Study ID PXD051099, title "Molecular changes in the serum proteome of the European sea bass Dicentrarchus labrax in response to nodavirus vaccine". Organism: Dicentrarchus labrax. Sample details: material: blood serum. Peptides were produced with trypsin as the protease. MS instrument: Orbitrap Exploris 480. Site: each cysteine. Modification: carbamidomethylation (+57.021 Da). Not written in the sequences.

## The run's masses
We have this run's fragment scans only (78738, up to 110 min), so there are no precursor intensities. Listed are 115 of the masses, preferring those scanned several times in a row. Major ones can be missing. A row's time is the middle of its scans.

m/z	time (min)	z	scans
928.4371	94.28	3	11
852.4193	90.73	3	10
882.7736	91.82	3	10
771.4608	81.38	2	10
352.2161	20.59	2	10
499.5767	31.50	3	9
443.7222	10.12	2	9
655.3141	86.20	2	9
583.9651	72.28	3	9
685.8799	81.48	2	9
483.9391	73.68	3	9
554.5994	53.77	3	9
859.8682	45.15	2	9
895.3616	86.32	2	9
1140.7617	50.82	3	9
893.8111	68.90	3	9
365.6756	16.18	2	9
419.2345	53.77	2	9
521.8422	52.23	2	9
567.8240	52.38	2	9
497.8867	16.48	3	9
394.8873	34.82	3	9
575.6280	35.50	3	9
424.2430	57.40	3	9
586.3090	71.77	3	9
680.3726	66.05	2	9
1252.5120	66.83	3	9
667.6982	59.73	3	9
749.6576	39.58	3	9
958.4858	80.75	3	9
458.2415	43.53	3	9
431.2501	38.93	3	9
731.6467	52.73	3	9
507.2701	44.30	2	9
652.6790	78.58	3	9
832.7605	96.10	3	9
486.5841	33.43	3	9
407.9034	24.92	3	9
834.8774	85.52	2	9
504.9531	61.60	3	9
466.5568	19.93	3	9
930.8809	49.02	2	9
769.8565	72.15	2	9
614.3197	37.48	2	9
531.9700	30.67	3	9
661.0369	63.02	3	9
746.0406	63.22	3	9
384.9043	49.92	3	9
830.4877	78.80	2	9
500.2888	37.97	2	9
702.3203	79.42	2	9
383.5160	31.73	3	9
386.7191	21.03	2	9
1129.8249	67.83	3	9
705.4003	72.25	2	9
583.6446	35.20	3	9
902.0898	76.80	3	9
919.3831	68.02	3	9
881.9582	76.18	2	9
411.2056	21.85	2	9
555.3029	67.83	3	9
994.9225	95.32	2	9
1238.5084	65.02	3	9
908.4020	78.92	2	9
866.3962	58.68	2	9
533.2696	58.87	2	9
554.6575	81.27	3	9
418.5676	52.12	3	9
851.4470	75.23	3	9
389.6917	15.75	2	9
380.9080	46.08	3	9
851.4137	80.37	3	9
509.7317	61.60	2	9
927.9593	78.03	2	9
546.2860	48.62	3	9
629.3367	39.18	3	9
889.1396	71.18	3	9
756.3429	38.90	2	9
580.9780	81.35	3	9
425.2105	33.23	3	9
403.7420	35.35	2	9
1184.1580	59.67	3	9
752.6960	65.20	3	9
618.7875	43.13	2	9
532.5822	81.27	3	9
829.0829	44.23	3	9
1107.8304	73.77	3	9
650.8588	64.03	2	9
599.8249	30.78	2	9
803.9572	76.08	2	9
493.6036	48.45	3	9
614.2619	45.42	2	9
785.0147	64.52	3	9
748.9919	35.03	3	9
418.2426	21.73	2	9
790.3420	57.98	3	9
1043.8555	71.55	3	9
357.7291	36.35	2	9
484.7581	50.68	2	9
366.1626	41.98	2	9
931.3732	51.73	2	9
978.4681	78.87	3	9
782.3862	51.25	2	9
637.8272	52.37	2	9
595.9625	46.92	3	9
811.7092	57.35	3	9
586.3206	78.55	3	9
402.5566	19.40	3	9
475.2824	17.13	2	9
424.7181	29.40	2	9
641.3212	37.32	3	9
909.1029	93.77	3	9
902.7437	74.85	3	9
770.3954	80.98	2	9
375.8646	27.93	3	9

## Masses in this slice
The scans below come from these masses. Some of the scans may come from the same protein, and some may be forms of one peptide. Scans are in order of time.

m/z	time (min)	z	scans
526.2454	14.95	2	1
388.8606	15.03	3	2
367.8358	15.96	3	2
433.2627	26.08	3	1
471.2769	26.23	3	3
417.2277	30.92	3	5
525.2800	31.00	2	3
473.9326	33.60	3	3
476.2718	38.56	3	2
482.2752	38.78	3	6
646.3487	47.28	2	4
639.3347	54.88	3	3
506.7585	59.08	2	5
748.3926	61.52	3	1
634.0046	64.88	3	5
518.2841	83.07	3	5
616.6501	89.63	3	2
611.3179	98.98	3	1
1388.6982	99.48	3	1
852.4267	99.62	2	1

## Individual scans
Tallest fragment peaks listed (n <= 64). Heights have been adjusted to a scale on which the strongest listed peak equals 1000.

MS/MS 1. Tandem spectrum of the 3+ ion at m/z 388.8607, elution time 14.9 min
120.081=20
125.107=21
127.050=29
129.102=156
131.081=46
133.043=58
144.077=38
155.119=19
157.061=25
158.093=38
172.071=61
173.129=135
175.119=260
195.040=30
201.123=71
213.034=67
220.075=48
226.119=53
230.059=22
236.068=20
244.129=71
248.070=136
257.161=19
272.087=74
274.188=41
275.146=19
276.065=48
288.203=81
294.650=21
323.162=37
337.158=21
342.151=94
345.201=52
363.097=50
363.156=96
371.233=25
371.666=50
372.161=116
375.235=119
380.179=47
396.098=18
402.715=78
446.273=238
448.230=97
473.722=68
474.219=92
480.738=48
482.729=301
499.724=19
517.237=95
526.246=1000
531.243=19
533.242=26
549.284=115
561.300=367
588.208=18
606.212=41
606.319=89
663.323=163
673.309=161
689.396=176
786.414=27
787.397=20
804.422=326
Top hit: LSCDKDATVR
Probability correct: 99%
Could also be: -
Protein: Alpha-2-macroglobulin (LOC127362918, A0A8P4JXG0)
Fragment matches:
526.246 y_9++
561.300 y_5
804.422 y_7
482.729 y_8++
175.119 y_1
446.273 y_4
689.396 y_6
248.070 internal SC
173.129 a_2
375.235 y_3
517.237 y_9-H2O++
474.219 y_8-NH3++
402.715 y_7++
244.129 internal DK
201.123 b_2
473.722 y_8-H2O++
133.043 C(cam) immonium
345.201 y_6++
363.097 internal SCD
276.065 internal CD
220.075 internal SC-CO
274.188 y_2
158.093 y_1-NH3
786.414 y_7-H2O
230.059 internal SC-H2O
787.397 y_7-NH3
257.161 y_2-NH3

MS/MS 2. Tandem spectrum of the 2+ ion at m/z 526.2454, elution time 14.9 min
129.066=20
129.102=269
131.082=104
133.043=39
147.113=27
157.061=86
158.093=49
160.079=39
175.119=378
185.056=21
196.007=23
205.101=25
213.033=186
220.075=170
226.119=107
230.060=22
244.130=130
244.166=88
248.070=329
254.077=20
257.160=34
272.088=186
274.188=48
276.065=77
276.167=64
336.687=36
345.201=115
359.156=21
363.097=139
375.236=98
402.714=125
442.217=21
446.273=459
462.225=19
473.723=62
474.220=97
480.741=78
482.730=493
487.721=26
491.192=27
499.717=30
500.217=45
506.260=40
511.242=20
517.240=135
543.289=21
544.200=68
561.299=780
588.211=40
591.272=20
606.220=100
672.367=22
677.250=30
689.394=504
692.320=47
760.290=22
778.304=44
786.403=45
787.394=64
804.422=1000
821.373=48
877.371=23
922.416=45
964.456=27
Against scan 1, this peptide measures about 113.08 Da lighter. Shared peaks include scan 1's y_3, y_4, y_5, y_6, y_6++, y_7, y_7++ and y_8++.
Top hit: SCDKDATVR
Probability correct: 99%
Could also be: -
Protein: Alpha-2-macroglobulin (LOC127362918, A0A8P4JXG0)
Fragment matches:
804.422 y_7
561.299 y_5
689.394 y_6
482.730 y_8++
446.273 y_4
175.119 y_1
248.070 b_2
220.075 a_2
363.097 b_3
517.240 p-H2O++
244.130 internal DK
402.714 y_7++
345.201 y_6++
606.220 b_5
375.236 y_3
474.220 y_8-NH3++
276.065 internal CD
787.394 y_7-NH3
473.723 y_8-H2O++
158.093 y_1-NH3
274.188 y_2
786.403 y_7-H2O
778.304 b_7
588.211 b_5-H2O
133.043 C(cam) immonium
336.687 y_6-NH3++
257.160 y_2-NH3
677.250 b_6
491.192 b_4
964.456 y_8
877.371 b_8
230.060 b_2-H2O
672.367 y_6-NH3
760.290 b_7-H2O
359.156 internal DKD
543.289 y_5-H2O

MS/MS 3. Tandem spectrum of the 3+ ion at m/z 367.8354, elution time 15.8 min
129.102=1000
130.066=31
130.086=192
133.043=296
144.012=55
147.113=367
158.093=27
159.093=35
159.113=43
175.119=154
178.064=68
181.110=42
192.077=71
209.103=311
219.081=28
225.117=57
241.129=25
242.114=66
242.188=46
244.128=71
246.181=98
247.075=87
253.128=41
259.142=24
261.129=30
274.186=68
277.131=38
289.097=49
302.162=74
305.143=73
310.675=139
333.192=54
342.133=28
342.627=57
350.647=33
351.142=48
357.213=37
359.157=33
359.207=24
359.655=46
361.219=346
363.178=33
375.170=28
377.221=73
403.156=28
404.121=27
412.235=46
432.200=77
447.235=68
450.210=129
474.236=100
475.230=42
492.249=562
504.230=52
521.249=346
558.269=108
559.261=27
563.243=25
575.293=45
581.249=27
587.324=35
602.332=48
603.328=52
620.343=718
Top hit: AHPGSMCSVR
Probability correct: 99%
Could also be: -
Protein: Alpha-2-macroglobulin (LOC127362918, A0A8P4JXG0)
Fragment matches:
521.249 y_4
361.219 y_3
209.103 b_2
133.043 C(cam) immonium
175.119 y_1
450.210 b_5
432.200 b_5-H2O
274.186 y_2
242.114 internal PGS
181.110 y_3++
363.178 b_4
261.129 y_4++
581.249 b_6
158.093 y_1-NH3
563.243 b_6-H2O

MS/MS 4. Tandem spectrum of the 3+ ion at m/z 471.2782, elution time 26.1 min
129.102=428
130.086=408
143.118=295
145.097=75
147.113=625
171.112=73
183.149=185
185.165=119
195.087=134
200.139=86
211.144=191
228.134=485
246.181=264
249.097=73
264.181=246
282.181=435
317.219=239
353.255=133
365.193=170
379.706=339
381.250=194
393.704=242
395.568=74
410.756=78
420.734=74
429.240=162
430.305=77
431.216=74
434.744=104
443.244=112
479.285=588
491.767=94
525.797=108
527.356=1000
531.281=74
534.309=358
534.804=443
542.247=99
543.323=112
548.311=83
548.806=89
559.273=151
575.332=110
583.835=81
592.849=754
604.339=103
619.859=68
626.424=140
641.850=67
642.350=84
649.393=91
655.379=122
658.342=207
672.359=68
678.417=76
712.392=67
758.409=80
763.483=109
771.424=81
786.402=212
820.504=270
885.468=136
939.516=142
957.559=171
Top hit: GGIVQHGHVPLAVK
Probability correct: 99%
Could also be: -
Protein: Alpha-2-macroglobulin (LOC127362918, A0A8P4JXG0)
Fragment matches:
527.356 y_5
592.849 y_11++
147.113 y_1
479.285 y_9++
228.134 b_3
534.804 y_10-NH3++
282.181 internal PLA
129.102 y_1-H2O
130.086 y_1-NH3
143.118 internal GI-CO
820.504 y_8
246.181 y_2
264.181 y_5++
393.704 b_8++
317.219 y_3
786.402 b_8
381.250 internal VPLA
211.144 internal PL
183.149 internal PL-CO
957.559 y_9
365.193 internal VQH
626.424 y_6
885.468 b_9
195.087 internal HG
763.483 y_7
491.767 b_10++
649.393 y_12++
200.139 a_3
548.311 b_11++
758.409 a_8
410.756 y_8++
430.305 y_4
431.216 internal HGHV
395.568 y_11+++
171.112 internal GI

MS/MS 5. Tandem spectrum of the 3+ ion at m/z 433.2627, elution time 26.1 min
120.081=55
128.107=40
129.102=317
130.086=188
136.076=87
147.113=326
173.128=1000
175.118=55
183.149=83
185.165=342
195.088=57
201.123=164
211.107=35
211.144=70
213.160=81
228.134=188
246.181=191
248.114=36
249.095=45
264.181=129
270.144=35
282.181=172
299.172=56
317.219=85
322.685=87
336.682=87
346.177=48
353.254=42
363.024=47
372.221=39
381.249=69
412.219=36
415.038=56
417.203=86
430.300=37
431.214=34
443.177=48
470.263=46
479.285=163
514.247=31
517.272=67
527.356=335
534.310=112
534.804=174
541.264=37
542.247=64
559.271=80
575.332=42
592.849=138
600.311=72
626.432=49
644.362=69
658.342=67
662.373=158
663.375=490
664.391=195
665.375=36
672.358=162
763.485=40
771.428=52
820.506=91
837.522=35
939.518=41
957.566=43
Compared with scan 4, the neutral mass is about 114.05 Da lighter. The peaks in common include that scan's y_4, y_5, y_5++, y_7, y_8, y_9, y_9++ and y_11++. Moved by the same mass, divided by the ion's charge: scan 4's b_8 to 672.358 (b_6 here), b_8++ to 336.682 (b_6++ here), b_9 to 771.428 (b_7 here).
Top hit: IVQHGHVPLAVK
Probability correct: 99%
Could also be: -
Protein: Alpha-2-macroglobulin (LOC127362918, A0A8P4JXG0)
Fragment matches:
185.165 a_2
527.356 y_5
147.113 y_1
129.102 y_1-H2O
246.181 y_2
130.086 y_1-NH3
534.804 y_10-NH3++
282.181 internal PLA
479.285 y_9++
672.358 b_6
592.849 y_11++
264.181 y_5++
820.506 y_8
336.682 b_6++
317.219 y_3
213.160 b_2
381.249 internal VPLA
644.362 a_6
771.428 b_7
957.566 y_9
763.485 y_7
430.300 y_4
431.214 internal HGHV

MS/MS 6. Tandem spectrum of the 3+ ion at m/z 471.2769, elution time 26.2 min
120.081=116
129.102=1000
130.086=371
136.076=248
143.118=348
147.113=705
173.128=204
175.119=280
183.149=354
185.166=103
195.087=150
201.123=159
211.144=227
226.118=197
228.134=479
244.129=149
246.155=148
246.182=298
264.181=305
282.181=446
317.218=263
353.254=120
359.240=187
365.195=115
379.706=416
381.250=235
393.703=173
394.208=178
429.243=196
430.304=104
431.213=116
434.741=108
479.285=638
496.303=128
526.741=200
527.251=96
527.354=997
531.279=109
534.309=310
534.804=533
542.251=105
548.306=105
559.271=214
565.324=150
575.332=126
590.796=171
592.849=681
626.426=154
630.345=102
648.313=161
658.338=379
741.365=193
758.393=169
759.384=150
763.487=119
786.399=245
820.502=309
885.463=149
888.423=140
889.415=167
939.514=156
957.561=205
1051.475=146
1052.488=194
Same precursor as scan 4 and at about the same time. The peaks in common include scan 4's y_5, y_5++, y_6, y_7, y_8, y_9, y_9++ and y_11++.
Top hit: GGIVQHGHVPLAVK
Probability correct: 99%
Could also be: -
Protein: Alpha-2-macroglobulin (LOC127362918, A0A8P4JXG0)
Fragment matches:
129.102 y_1-H2O
527.354 y_5
147.113 y_1
592.849 y_11++
479.285 y_9++
534.804 y_10-NH3++
228.134 b_3
282.181 internal PLA
130.086 y_1-NH3
183.149 internal PL-CO
820.502 y_8
264.181 y_5++
246.182 y_2
317.218 y_3
786.399 b_8
381.250 internal VPLA
211.144 internal PL
957.561 y_9
393.703 b_8++
626.426 y_6
195.087 internal HG
885.463 b_9
763.487 y_7
431.213 internal HGHV
365.195 internal VQH
548.306 b_11++
430.304 y_4

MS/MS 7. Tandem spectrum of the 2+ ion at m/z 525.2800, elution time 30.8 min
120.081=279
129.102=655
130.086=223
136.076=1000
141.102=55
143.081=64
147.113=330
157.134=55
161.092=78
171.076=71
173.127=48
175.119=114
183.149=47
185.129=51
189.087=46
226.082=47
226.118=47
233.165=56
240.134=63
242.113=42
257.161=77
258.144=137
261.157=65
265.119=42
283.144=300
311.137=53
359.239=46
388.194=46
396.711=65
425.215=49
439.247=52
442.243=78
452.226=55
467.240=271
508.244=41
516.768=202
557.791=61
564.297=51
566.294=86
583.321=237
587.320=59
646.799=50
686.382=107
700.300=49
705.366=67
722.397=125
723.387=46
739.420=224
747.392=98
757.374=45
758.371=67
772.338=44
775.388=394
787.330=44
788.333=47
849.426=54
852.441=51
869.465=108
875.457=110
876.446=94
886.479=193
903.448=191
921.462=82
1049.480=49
Top hit: YFRPPNQK
Probability correct: 99%
Could also be: -
Protein: Alpha-2-macroglobulin (LOC127362918, A0A8P4JXG0)
Fragment matches:
136.076 Y immonium
129.102 y_1-H2O
775.388 b_6
147.113 y_1
283.144 a_2
120.081 F immonium
467.240 b_3
583.321 y_5
739.420 y_6
130.086 y_1-NH3
516.768 p-NH3++
886.479 y_7
903.448 b_7
258.144 y_2-NH3
722.397 y_6-NH3
875.457 a_7
869.465 y_7-NH3
747.392 a_6
566.294 y_5-NH3
257.161 y_2-H2O
758.371 b_6-NH3
452.226 b_7++
311.137 b_2
439.247 a_3
564.297 b_4
388.194 b_6++
757.374 b_6-H2O

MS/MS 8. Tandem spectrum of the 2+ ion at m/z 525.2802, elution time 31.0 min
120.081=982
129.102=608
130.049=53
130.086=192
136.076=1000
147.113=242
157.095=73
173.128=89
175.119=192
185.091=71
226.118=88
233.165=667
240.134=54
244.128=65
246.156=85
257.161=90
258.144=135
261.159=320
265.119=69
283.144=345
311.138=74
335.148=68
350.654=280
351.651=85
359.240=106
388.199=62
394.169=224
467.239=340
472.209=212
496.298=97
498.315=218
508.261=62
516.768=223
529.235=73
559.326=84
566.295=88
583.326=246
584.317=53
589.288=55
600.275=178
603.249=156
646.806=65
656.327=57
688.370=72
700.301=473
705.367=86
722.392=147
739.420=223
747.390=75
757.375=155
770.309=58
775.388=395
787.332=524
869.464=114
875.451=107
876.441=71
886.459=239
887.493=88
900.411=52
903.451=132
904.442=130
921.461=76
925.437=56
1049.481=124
The same precursor as scan 7 and at about the same time. Recurring here: that scan's b_2, b_3, b_6, b_6++, b_7, y_1 and y_6.
Top hit: YFRPPNQK
Probability correct: 90%
Could also be: -
Protein: Alpha-2-macroglobulin (LOC127362918, A0A8P4JXG0)
Fragment matches:
136.076 Y immonium
120.081 F immonium
129.102 y_1-H2O
775.388 b_6
283.144 a_2
467.239 b_3
147.113 y_1
739.420 y_6
516.768 p-NH3++
130.086 y_1-NH3
757.375 b_6-H2O
722.392 y_6-NH3
258.144 y_2-NH3
903.451 b_7
869.464 y_7-NH3
875.451 a_7
257.161 y_2-H2O
566.295 y_5-NH3
747.390 a_6
311.138 b_2
388.199 b_6++

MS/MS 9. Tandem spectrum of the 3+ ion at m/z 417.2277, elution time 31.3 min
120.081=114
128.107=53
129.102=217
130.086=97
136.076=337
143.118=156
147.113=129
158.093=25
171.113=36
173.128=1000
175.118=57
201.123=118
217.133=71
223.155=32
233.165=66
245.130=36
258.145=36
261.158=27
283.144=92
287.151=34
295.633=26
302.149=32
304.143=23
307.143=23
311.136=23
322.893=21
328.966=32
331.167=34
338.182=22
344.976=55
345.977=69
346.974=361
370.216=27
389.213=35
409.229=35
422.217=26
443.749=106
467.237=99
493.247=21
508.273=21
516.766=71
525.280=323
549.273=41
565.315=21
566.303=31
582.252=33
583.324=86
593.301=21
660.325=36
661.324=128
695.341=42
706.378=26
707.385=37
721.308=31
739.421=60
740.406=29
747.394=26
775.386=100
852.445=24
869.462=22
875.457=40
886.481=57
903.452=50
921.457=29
Relative to scan 7, this peptide measures about 200.12 Da heavier. Shared peaks include scan 7's y_1, y_5, y_6 and y_7.
Top hit: SIYFRPPNQK
Probability correct: 99%
Could also be: -
Protein: Alpha-2-macroglobulin (LOC127362918, A0A8P4JXG0)
Fragment matches:
173.128 a_2
136.076 Y immonium
525.280 y_8++
129.102 y_1-H2O
147.113 y_1
201.123 b_2
120.081 F immonium
443.749 y_7++
467.237 internal YFR
130.086 y_1-NH3
283.144 internal YF-CO
583.324 y_5
516.766 y_8-NH3++
739.421 y_6
886.481 y_7
258.145 y_2-NH3
389.213 y_3
370.216 y_6++
311.136 internal YF
869.462 y_7-NH3
493.247 b_4-H2O

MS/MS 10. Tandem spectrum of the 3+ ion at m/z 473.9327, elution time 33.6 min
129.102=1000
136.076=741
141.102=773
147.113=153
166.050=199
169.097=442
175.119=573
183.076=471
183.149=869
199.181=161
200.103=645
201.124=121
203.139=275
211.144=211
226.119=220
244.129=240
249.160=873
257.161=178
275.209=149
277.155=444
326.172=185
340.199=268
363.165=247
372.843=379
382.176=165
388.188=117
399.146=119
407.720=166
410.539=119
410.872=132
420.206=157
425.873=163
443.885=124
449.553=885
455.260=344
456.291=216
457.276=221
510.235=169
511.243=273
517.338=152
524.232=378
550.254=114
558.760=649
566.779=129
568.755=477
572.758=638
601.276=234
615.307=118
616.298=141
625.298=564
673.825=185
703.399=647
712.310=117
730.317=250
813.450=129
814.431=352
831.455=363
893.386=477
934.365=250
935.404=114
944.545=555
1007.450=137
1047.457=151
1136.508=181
Top hit: AQYIIQGEELKK
Probability correct: 99%
Could also be: -
Protein: Alpha-2-macroglobulin (LOC127362918, A0A8P4JXG0)
Fragment matches:
129.102 y_1-H2O
136.076 Y immonium
703.399 y_6
200.103 b_2
944.545 y_8
183.076 b_2-NH3
831.455 y_7
814.431 y_7-NH3
363.165 b_3
407.720 y_7-NH3++
147.113 y_1
517.338 y_4
275.209 y_2
813.450 y_7-H2O

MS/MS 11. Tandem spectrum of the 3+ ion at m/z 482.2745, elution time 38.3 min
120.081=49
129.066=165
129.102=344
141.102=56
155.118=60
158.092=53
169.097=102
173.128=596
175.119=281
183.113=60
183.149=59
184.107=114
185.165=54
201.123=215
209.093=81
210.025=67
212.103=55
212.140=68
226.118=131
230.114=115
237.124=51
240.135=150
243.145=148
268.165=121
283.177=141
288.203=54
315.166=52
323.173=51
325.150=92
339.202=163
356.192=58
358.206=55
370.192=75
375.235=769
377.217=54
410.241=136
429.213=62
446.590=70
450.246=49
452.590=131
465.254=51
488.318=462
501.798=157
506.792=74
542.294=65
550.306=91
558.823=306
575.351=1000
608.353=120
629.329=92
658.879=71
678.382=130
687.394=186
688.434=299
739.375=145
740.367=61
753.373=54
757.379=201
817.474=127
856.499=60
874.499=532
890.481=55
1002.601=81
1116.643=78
Top hit: AGTVNKGELSISLR
Probability correct: 99%
Could also be: -
Protein: Alpha-2-macroglobulin (LOC127362918, A0A8P4JXG0)
Fragment matches:
575.351 y_5
375.235 y_3
173.128 internal TV-CO
874.499 y_8
488.318 y_4
558.823 y_10++
688.434 y_6
175.119 y_1
201.123 internal TV
757.379 b_8
687.394 y_13++
129.066 b_2
501.798 y_9++
243.145 internal NK
739.375 b_8-H2O
678.382 y_13-H2O++
817.474 y_7
608.353 y_11++
230.114 b_3
550.306 y_10-NH3++
1002.601 y_9
1116.643 y_10
370.192 b_8-H2O++
658.879 y_12++
183.113 internal TV-H2O
212.103 b_3-H2O
358.206 y_3-NH3
288.203 y_2
158.092 y_1-NH3
315.166 internal TVN

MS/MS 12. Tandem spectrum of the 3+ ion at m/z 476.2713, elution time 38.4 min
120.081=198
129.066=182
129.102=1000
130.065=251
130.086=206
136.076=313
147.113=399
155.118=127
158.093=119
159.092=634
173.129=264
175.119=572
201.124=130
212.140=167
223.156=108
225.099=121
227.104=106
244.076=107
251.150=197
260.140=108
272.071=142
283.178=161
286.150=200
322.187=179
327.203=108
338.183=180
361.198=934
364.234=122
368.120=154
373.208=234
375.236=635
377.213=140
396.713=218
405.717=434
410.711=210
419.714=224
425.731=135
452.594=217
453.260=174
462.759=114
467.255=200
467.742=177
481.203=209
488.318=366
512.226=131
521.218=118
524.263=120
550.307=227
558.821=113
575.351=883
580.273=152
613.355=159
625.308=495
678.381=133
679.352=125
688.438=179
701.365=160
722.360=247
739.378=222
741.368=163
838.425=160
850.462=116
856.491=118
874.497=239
Relative to scan 11, the neutral mass is about 18.01 Da lighter. Recurring here: that scan's b_2, y_1, y_3, y_4, y_5, y_6, y_8 and y_10++. Moved by the same mass, divided by the ion's charge: scan 11's b_8 to 739.378, y_13++ to 678.381.
Top hit: AGT(-18.01)VNKGELSISLR
Probability correct: 85%
Could also be: -
Protein: Alpha-2-macroglobulin (LOC127362918, A0A8P4JXG0)
Fragment matches:
575.351 y_5
375.236 y_3
175.119 y_1
488.318 y_4
874.497 y_8
550.307 y_10-NH3++
739.378 b_8
452.594 y_13+++
129.066 b_2
688.438 y_6
678.381 y_13++
158.093 y_1-NH3
856.491 y_8-H2O
558.821 y_10++

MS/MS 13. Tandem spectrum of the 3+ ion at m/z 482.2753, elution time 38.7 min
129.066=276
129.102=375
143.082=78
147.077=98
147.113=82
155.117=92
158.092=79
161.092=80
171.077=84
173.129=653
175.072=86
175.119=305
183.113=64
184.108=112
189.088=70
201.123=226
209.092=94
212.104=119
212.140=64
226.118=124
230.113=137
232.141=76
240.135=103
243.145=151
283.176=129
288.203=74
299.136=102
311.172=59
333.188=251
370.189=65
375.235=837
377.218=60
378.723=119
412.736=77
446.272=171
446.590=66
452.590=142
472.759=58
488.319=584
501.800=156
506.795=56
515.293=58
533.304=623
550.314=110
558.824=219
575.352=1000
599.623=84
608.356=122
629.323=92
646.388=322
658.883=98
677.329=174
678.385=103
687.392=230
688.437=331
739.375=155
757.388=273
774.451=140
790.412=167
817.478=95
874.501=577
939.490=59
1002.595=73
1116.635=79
Same precursor as scan 11 and at about the same time. Recurring here: scan 11's y_8, y_9, y_9++, y_10, y_10++, y_11++, y_12++ and y_13++.
Top hit: AGTVNKGELSISLR
Probability correct: 99%
Could also be: -
Protein: Alpha-2-macroglobulin (LOC127362918, A0A8P4JXG0)
Fragment matches:
575.352 y_5
375.235 y_3
173.129 internal TV-CO
488.319 y_4
874.501 y_8
688.437 y_6
175.119 y_1
129.066 b_2
757.388 b_8
687.392 y_13++
201.123 internal TV
558.824 y_10++
501.800 y_9++
739.375 b_8-H2O
243.145 internal NK
230.113 b_3
608.356 y_11++
212.104 b_3-H2O
550.314 y_10-NH3++
678.385 y_13-H2O++
658.883 y_12++
817.478 y_7
1116.635 y_10
158.092 y_1-NH3
288.203 y_2
1002.595 y_9
370.189 b_8-H2O++
183.113 internal TV-H2O
939.490 b_10-H2O
311.172 b_4-H2O

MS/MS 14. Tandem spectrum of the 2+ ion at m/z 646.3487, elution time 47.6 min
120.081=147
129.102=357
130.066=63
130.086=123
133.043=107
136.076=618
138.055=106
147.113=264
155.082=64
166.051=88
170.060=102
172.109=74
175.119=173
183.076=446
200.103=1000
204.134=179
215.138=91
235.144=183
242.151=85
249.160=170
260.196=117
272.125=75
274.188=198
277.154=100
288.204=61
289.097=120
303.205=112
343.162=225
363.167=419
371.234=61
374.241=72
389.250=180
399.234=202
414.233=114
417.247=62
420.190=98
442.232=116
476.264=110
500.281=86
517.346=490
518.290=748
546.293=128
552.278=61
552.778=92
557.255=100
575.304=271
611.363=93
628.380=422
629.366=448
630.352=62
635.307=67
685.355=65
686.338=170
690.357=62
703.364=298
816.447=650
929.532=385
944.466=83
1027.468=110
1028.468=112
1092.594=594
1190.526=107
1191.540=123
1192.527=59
Against scan 10, the neutral mass is about 128.09 Da lighter. Recurring here: that scan's b_2, b_3 and y_1. Shifted by that mass: that scan's y_6 to 575.304 (y_5 here), y_7 to 703.364 (y_6 here), y_8 to 816.447 (y_7 here).
Top hit: AQYIIQGEELK
Probability correct: 99%
Could also be: -
Protein: Alpha-2-macroglobulin (LOC127362918, A0A8P4JXG0)
Fragment matches:
200.103 b_2
816.447 y_7
136.076 Y immonium
1092.594 y_9
183.076 b_2-NH3
363.167 b_3
929.532 y_8
129.102 y_1-H2O
703.364 y_6
575.304 y_5
147.113 y_1
249.160 internal YI-CO
686.338 y_6-NH3
130.086 y_1-NH3
260.196 y_2
277.154 internal YI
242.151 internal IQ
172.109 a_2
685.355 y_6-H2O

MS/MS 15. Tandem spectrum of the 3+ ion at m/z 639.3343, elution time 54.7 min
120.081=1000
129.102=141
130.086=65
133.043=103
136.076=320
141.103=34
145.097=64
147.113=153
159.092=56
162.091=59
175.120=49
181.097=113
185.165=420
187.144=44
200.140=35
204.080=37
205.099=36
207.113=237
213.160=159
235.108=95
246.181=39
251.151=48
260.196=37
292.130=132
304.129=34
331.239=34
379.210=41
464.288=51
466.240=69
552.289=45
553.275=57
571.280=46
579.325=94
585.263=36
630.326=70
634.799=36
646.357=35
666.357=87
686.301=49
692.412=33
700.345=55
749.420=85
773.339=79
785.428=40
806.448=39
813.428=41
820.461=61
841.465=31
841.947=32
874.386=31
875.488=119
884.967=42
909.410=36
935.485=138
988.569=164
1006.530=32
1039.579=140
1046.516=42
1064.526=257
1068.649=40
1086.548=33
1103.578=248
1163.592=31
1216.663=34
Top hit: FSSLQHLPAENTM(+15.99)LALK
Probability correct: 99%
Could also be: -
Protein: Alpha-2-macroglobulin (LOC127362918, A0A8P4JXG0)
Fragment matches:
120.081 F immonium
1103.578 y_10
207.113 a_2
147.113 y_1
129.102 y_1-H2O
1039.579 y_10-CH4SO
935.485 y_8
235.108 b_2
466.240 internal SLQH
130.086 y_1-NH3
700.345 b_6
552.289 y_10++
884.967 y_16++
813.428 b_7
379.210 internal LQH
785.428 a_7
806.448 y_7
260.196 y_2
331.239 y_3
304.129 b_3-H2O
1216.663 y_11
692.412 y_6
1086.548 y_10-NH3
1006.530 y_9
841.465 y_15++

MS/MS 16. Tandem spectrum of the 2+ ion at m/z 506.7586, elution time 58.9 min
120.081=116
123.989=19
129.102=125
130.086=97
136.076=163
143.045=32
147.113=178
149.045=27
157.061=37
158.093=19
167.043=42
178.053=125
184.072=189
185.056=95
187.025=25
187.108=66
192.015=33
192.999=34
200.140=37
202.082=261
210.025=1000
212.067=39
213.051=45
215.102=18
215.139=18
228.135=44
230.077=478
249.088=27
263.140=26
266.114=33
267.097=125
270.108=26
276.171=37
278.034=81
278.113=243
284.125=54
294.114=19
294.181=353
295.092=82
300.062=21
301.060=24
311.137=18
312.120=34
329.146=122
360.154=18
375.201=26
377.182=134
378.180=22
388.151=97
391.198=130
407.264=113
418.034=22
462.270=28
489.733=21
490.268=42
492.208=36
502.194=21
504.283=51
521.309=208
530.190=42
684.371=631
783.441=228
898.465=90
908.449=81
Top hit: NDVYNIFK
Probability correct: 99%
Could also be: -
Protein: Alpha-2-macroglobulin (LOC127362918, A0A8P4JXG0)
Fragment matches:
684.371 y_5
230.077 b_2
294.181 y_2
202.082 a_2
278.113 internal YN
783.441 y_6
521.309 y_4
147.113 y_1
136.076 Y immonium
377.182 internal VYN
391.198 internal YNI
129.102 y_1-H2O
329.146 b_3
120.081 F immonium
407.264 y_3
130.086 y_1-NH3
898.465 y_7
187.108 internal DV-CO
504.283 y_4-NH3
213.051 b_2-NH3
228.135 internal NI
490.268 internal VYNI
212.067 b_2-H2O
200.140 internal NI-CO
276.171 y_2-H2O
492.208 b_4
312.120 b_3-NH3
375.201 internal NIF
263.140 internal VY
215.102 internal DV
311.137 b_3-H2O

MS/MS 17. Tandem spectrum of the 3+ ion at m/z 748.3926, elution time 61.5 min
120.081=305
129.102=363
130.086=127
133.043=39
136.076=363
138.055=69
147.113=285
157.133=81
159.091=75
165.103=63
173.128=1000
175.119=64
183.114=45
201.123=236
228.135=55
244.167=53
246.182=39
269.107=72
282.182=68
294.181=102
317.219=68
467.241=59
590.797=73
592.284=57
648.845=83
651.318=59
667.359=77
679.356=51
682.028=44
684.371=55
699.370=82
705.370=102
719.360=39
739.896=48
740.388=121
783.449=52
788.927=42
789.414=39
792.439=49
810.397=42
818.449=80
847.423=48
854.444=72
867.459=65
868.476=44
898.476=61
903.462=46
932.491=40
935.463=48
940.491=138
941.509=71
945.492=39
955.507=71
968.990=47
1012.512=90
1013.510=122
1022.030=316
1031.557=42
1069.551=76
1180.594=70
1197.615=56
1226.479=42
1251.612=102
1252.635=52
Compared with scan 9, the neutral mass is about 993.49 Da heavier. Recurring here: scan 9's b_2 and y_1. Moved by the same mass, divided by the ion's charge: that scan's y_7++ to 940.491 (y_15++ here), y_8++ to 1022.030 (y_16++ here).
Top hit: SIYFRPPNQKNDVYNIFK
Probability correct: 99%
Could also be: -
Protein: Alpha-2-macroglobulin (LOC127362918, A0A8P4JXG0)
Fragment matches:
173.128 a_2
136.076 Y immonium
129.102 y_1-H2O
1022.030 y_16++
120.081 F immonium
147.113 y_1
201.123 b_2
940.491 y_15++
130.086 y_1-NH3
1013.510 y_16-NH3++
740.388 y_12++
1251.612 y_10-NH3
294.181 y_2
1012.512 y_8
667.359 b_5
1069.551 y_17-H2O++
898.476 y_7
467.241 internal YFR
684.371 y_5
228.135 internal NI
783.449 y_6
679.356 internal PPNQKN
183.114 b_2-H2O

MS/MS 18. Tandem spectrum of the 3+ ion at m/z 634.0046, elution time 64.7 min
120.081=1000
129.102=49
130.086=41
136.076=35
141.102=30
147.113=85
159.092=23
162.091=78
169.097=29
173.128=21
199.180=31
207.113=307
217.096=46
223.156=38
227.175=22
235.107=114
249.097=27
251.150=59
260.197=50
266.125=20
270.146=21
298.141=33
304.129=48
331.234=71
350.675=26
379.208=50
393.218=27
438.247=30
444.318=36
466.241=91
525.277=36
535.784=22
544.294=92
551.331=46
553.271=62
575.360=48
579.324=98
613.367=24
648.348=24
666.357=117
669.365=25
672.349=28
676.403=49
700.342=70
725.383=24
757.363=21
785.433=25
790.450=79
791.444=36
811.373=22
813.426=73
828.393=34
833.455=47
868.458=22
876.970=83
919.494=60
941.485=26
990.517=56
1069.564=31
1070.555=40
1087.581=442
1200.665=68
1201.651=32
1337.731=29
Compared with scan 15, this peptide measures about 15.99 Da lighter. Recurring here: scan 15's b_2, b_6, b_7, y_1, y_2 and y_3. Shifted by that mass, divided by the ion's charge: that scan's y_7 to 790.450, y_8 to 919.494, y_10 to 1087.581, y_10++ to 544.294, y_11 to 1200.665.
Top hit: FSSLQHLPAENTMLALK
Probability correct: 99%
Could also be: -
Protein: Alpha-2-macroglobulin (LOC127362918, A0A8P4JXG0)
Fragment matches:
120.081 F immonium
1087.581 y_10
207.113 a_2
235.107 b_2
544.294 y_10++
466.241 internal SLQH
147.113 y_1
876.970 y_16++
790.450 y_7
813.426 b_7
331.234 y_3
700.342 b_6
1200.665 y_11
919.494 y_8
251.150 internal HL
260.197 y_2
379.208 internal LQH
676.403 y_6
129.102 y_1-H2O
575.360 y_5
304.129 b_3-H2O
833.455 y_15++
217.096 b_2-H2O
130.086 y_1-NH3
1070.555 y_10-NH3
223.156 internal HL-CO
444.318 y_4
298.141 internal PAE
1069.564 y_10-H2O
141.102 internal PA-CO
1337.731 y_12
169.097 internal PA
672.349 a_6
350.675 b_6++
785.433 a_7
669.365 y_12++
535.784 y_10-NH3++
266.125 internal QH

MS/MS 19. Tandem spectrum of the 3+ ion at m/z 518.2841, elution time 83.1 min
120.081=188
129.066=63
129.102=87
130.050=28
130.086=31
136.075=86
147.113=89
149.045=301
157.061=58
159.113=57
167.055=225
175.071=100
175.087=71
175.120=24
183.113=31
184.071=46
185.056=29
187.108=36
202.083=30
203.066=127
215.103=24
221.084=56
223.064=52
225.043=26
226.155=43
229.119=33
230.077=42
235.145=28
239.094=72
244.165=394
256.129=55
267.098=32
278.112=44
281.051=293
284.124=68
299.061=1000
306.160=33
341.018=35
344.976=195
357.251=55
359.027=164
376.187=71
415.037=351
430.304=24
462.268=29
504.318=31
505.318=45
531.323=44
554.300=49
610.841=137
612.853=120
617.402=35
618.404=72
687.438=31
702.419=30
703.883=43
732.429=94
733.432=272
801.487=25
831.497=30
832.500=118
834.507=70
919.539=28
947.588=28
Against scan 16, the neutral mass is about 540.33 Da heavier. Recurring here: that scan's b_2 and y_1. Moved by the same mass: that scan's y_2 to 834.507 (y_7 here), y_3 to 947.588 (y_8 here).
Top hit: NDVYNIFKEIGIK
Probability correct: 90%
Could also be: -
Protein: Alpha-2-macroglobulin (LOC127362918, A0A8P4JXG0)
Fragment matches:
120.081 F immonium
612.853 y_10++
147.113 y_1
129.102 y_1-H2O
136.075 Y immonium
834.507 y_7
159.113 y_3++
531.323 y_9++
230.077 b_2
687.438 y_6
130.086 y_1-NH3
202.083 a_2
947.588 y_8
430.304 y_4

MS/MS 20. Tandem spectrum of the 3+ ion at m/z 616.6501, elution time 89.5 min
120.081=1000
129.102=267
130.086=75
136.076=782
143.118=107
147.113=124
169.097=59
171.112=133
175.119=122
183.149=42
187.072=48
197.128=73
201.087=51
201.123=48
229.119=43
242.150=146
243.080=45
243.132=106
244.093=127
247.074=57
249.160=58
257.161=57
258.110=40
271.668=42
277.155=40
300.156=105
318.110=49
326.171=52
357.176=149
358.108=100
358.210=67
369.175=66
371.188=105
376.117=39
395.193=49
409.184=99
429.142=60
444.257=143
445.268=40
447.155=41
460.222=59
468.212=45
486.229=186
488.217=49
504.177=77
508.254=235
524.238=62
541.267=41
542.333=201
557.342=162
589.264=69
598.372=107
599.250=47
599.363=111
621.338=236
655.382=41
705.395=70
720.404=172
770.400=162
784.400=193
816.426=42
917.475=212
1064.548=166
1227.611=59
Top hit: KGQEVLDFFYLVM(+15.99)SR
Probability correct: 99%
Could also be: -
Protein: Alpha-2-macroglobulin (LOC127362918, A0A8P4JXG0)
Fragment matches:
120.081 F immonium
136.076 Y immonium
621.338 y_5
508.254 y_4
917.475 b_8
784.400 y_6
720.404 y_6-CH4SO
1064.548 b_9
770.400 b_7
557.342 y_5-CH4SO
357.176 internal QEV
444.257 y_4-CH4SO
175.119 y_1
409.184 y_3
1227.611 b_10
169.097 b_2-NH3
249.160 internal YL-CO
201.123 internal EV-CO
229.119 internal EV
655.382 b_6
277.155 internal YL
258.110 internal QE

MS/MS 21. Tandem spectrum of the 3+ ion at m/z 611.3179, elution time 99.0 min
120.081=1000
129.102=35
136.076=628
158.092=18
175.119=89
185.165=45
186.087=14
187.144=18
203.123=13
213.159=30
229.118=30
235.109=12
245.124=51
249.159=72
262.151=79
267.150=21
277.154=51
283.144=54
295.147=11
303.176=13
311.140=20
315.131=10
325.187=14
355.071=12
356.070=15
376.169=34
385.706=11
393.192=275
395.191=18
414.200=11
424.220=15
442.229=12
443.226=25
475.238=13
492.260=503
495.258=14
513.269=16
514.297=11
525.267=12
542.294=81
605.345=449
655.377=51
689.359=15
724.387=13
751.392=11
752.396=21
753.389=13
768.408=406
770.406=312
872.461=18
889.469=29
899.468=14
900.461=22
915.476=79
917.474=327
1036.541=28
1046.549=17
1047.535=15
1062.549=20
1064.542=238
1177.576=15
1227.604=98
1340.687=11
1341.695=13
Against scan 20, this peptide measures about 16.00 Da lighter. Recurring here: scan 20's b_6, b_7, b_8, b_9, b_10 and y_1. Moved by the same mass: that scan's y_3 to 393.192, y_4 to 492.260, y_5 to 605.345, y_6 to 768.408.
Top hit: KGQEVLDFFYLVMSR
Probability correct: 99%
Could also be: -
Protein: Alpha-2-macroglobulin (LOC127362918, A0A8P4JXG0)
Fragment matches:
120.081 F immonium
136.076 Y immonium
492.260 y_4
605.345 y_5
768.408 y_6
917.474 b_8
770.406 b_7
393.192 y_3
1064.542 b_9
1227.604 b_10
175.119 y_1
542.294 b_5
262.151 y_2
915.476 y_7
249.159 internal YL-CO
283.144 internal FY-CO
245.124 y_2-NH3
277.154 internal YL
655.377 b_6
185.165 internal VL-CO
376.169 y_3-NH3
213.159 internal VL
229.118 internal EV
1036.541 a_9
443.226 b_4
752.396 b_7-H2O
311.140 internal FY
1062.549 y_8
158.092 y_1-NH3
1177.576 y_9
186.087 internal GQ
899.468 b_8-H2O
1341.695 b_11 iso1
475.238 y_4-NH3
303.176 y_5++
525.267 b_5-NH3
514.297 a_5
385.706 b_7++
414.200 internal GQEV
1340.687 b_11
315.131 internal GQE

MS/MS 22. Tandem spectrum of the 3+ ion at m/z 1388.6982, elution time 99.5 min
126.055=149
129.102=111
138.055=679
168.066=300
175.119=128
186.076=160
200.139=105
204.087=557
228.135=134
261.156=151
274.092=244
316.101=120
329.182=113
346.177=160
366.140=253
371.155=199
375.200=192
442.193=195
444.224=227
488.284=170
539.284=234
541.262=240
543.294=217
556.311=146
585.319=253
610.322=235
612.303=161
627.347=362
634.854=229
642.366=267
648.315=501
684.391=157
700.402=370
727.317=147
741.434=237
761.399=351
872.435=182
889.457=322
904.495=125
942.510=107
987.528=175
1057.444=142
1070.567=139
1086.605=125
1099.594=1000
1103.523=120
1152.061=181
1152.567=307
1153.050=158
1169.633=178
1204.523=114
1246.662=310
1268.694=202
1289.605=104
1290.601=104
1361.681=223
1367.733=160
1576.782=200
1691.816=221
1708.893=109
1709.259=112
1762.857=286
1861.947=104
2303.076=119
Top hit: QVTNLAPFAQVVVYTVMPSGEAVADSQDFPIQLCLNNK
Probability correct: 98%
Could also be: -
Protein: Alpha-2-macroglobulin (LOC127362918, A0A8P4JXG0)
Fragment matches:
1099.594 y_9
648.315 y_5
627.347 b_6
761.399 y_6
889.457 y_7
1246.662 y_10
1152.567 y_21++ iso1
1762.857 y_15
642.366 internal PFAQVV
541.262 internal PSGEAV
610.322 b_6-NH3
539.284 b_5-NH3
444.224 internal PFAQ
1361.681 y_11
1691.816 y_14
543.294 internal PFAQV
1268.694 b_12
1576.782 y_13
371.155 internal PSGE
442.193 internal PSGEA
375.200 y_3
872.435 y_7-NH3
1152.061 y_21++
1169.633 b_11
488.284 y_4
261.156 y_2
556.311 b_5
1070.567 b_10
228.135 b_2
1103.523 y_20++
329.182 b_3
129.102 y_1-H2O
942.510 b_9
200.139 a_2

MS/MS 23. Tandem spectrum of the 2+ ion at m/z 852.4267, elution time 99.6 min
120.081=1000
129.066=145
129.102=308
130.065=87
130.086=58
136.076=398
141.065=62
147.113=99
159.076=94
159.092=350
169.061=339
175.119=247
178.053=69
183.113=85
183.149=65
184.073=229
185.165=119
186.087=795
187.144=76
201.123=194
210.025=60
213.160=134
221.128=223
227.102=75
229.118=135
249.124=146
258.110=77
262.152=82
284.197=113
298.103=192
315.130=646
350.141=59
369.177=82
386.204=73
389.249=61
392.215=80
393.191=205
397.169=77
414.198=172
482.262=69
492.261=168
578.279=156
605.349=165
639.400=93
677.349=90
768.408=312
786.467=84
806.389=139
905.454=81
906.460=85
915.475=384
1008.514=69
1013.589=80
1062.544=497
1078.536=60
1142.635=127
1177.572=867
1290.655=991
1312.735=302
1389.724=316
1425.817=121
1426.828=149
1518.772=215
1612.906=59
Relative to scan 21, this peptide measures about 128.09 Da lighter. Recurring here: that scan's y_2, y_3, y_4, y_5, y_6, y_7, y_8 and y_9. Moved by the same mass: that scan's b_4 to 315.130 (b_3 here), b_5 to 414.198 (b_4 here).
Top hit: GQEVLDFFYLVMSR
Probability correct: 99%
Could also be: -
Protein: Alpha-2-macroglobulin (LOC127362918, A0A8P4JXG0)
Fragment matches:
120.081 F immonium
1290.655 y_10
1177.572 y_9
186.087 b_2
315.130 b_3
1062.544 y_8
136.076 Y immonium
915.475 y_7
169.061 b_2-NH3
1389.724 y_11
768.408 y_6
175.119 y_1
1518.772 y_12
393.191 y_3
201.123 internal EV-CO
298.103 b_3-NH3
414.198 b_4
492.261 y_4
605.349 y_5
229.118 internal EV
213.160 internal VL
185.165 internal VL-CO
262.152 y_2
397.169 b_4-NH3
258.110 internal QE
386.204 a_4
Probably co-isolated: TGFGSAAGEYWLGLENLFHLTLR [z=3] - b_2 159.076, y_3 389.249, y_6 786.467, y_8 1013.589, y_9 1142.635, y_11 1312.735, y_12 1425.817

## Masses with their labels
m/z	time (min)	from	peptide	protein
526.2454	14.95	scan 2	SCDKDATVR	Alpha-2-macroglobulin (A0A8P4JXG0)
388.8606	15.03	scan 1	LSCDKDATVR	Alpha-2-macroglobulin (A0A8P4JXG0)
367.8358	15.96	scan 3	AHPGSMCSVR	Alpha-2-macroglobulin (A0A8P4JXG0)
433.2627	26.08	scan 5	IVQHGHVPLAVK	Alpha-2-macroglobulin (A0A8P4JXG0)
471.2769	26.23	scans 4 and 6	GGIVQHGHVPLAVK	Alpha-2-macroglobulin (A0A8P4JXG0)
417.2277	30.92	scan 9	SIYFRPPNQK	Alpha-2-macroglobulin (A0A8P4JXG0)
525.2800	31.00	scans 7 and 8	YFRPPNQK	Alpha-2-macroglobulin (A0A8P4JXG0)
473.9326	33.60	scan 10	AQYIIQGEELKK	Alpha-2-macroglobulin (A0A8P4JXG0)
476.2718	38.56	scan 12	AGT(-18.01)VNKGELSISLR	Alpha-2-macroglobulin (A0A8P4JXG0)
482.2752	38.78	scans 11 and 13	AGTVNKGELSISLR	Alpha-2-macroglobulin (A0A8P4JXG0)
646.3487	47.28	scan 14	AQYIIQGEELK	Alpha-2-macroglobulin (A0A8P4JXG0)
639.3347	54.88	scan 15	FSSLQHLPAENTM(+15.99)LALK	Alpha-2-macroglobulin (A0A8P4JXG0)
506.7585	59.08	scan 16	NDVYNIFK	Alpha-2-macroglobulin (A0A8P4JXG0)
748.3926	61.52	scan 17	SIYFRPPNQKNDVYNIFK	Alpha-2-macroglobulin (A0A8P4JXG0)
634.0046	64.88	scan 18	FSSLQHLPAENTMLALK	Alpha-2-macroglobulin (A0A8P4JXG0)
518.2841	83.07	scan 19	NDVYNIFKEIGIK	Alpha-2-macroglobulin (A0A8P4JXG0)
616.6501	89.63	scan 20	KGQEVLDFFYLVM(+15.99)SR	Alpha-2-macroglobulin (A0A8P4JXG0)
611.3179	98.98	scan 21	KGQEVLDFFYLVMSR	Alpha-2-macroglobulin (A0A8P4JXG0)
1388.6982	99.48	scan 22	QVTNLAPFAQVVVYTVMPSGEAVADSQDFPIQLCLNNK	Alpha-2-macroglobulin (A0A8P4JXG0)
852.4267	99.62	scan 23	GQEVLDFFYLVMSR	Alpha-2-macroglobulin (A0A8P4JXG0)

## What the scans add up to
- Scans 1, 2, 3, 4, 5, 6, 7, 8, 9, 10, 11, 12, 13, 14, 15, 16, 17, 18, 19, 20, 21, 22 and 23: 17 peptides of Alpha-2-macroglobulin (LOC127362918, A0A8P4JXG0). These scans cover residues 465-566, 571-597 and 692-714 of its 1496 residues.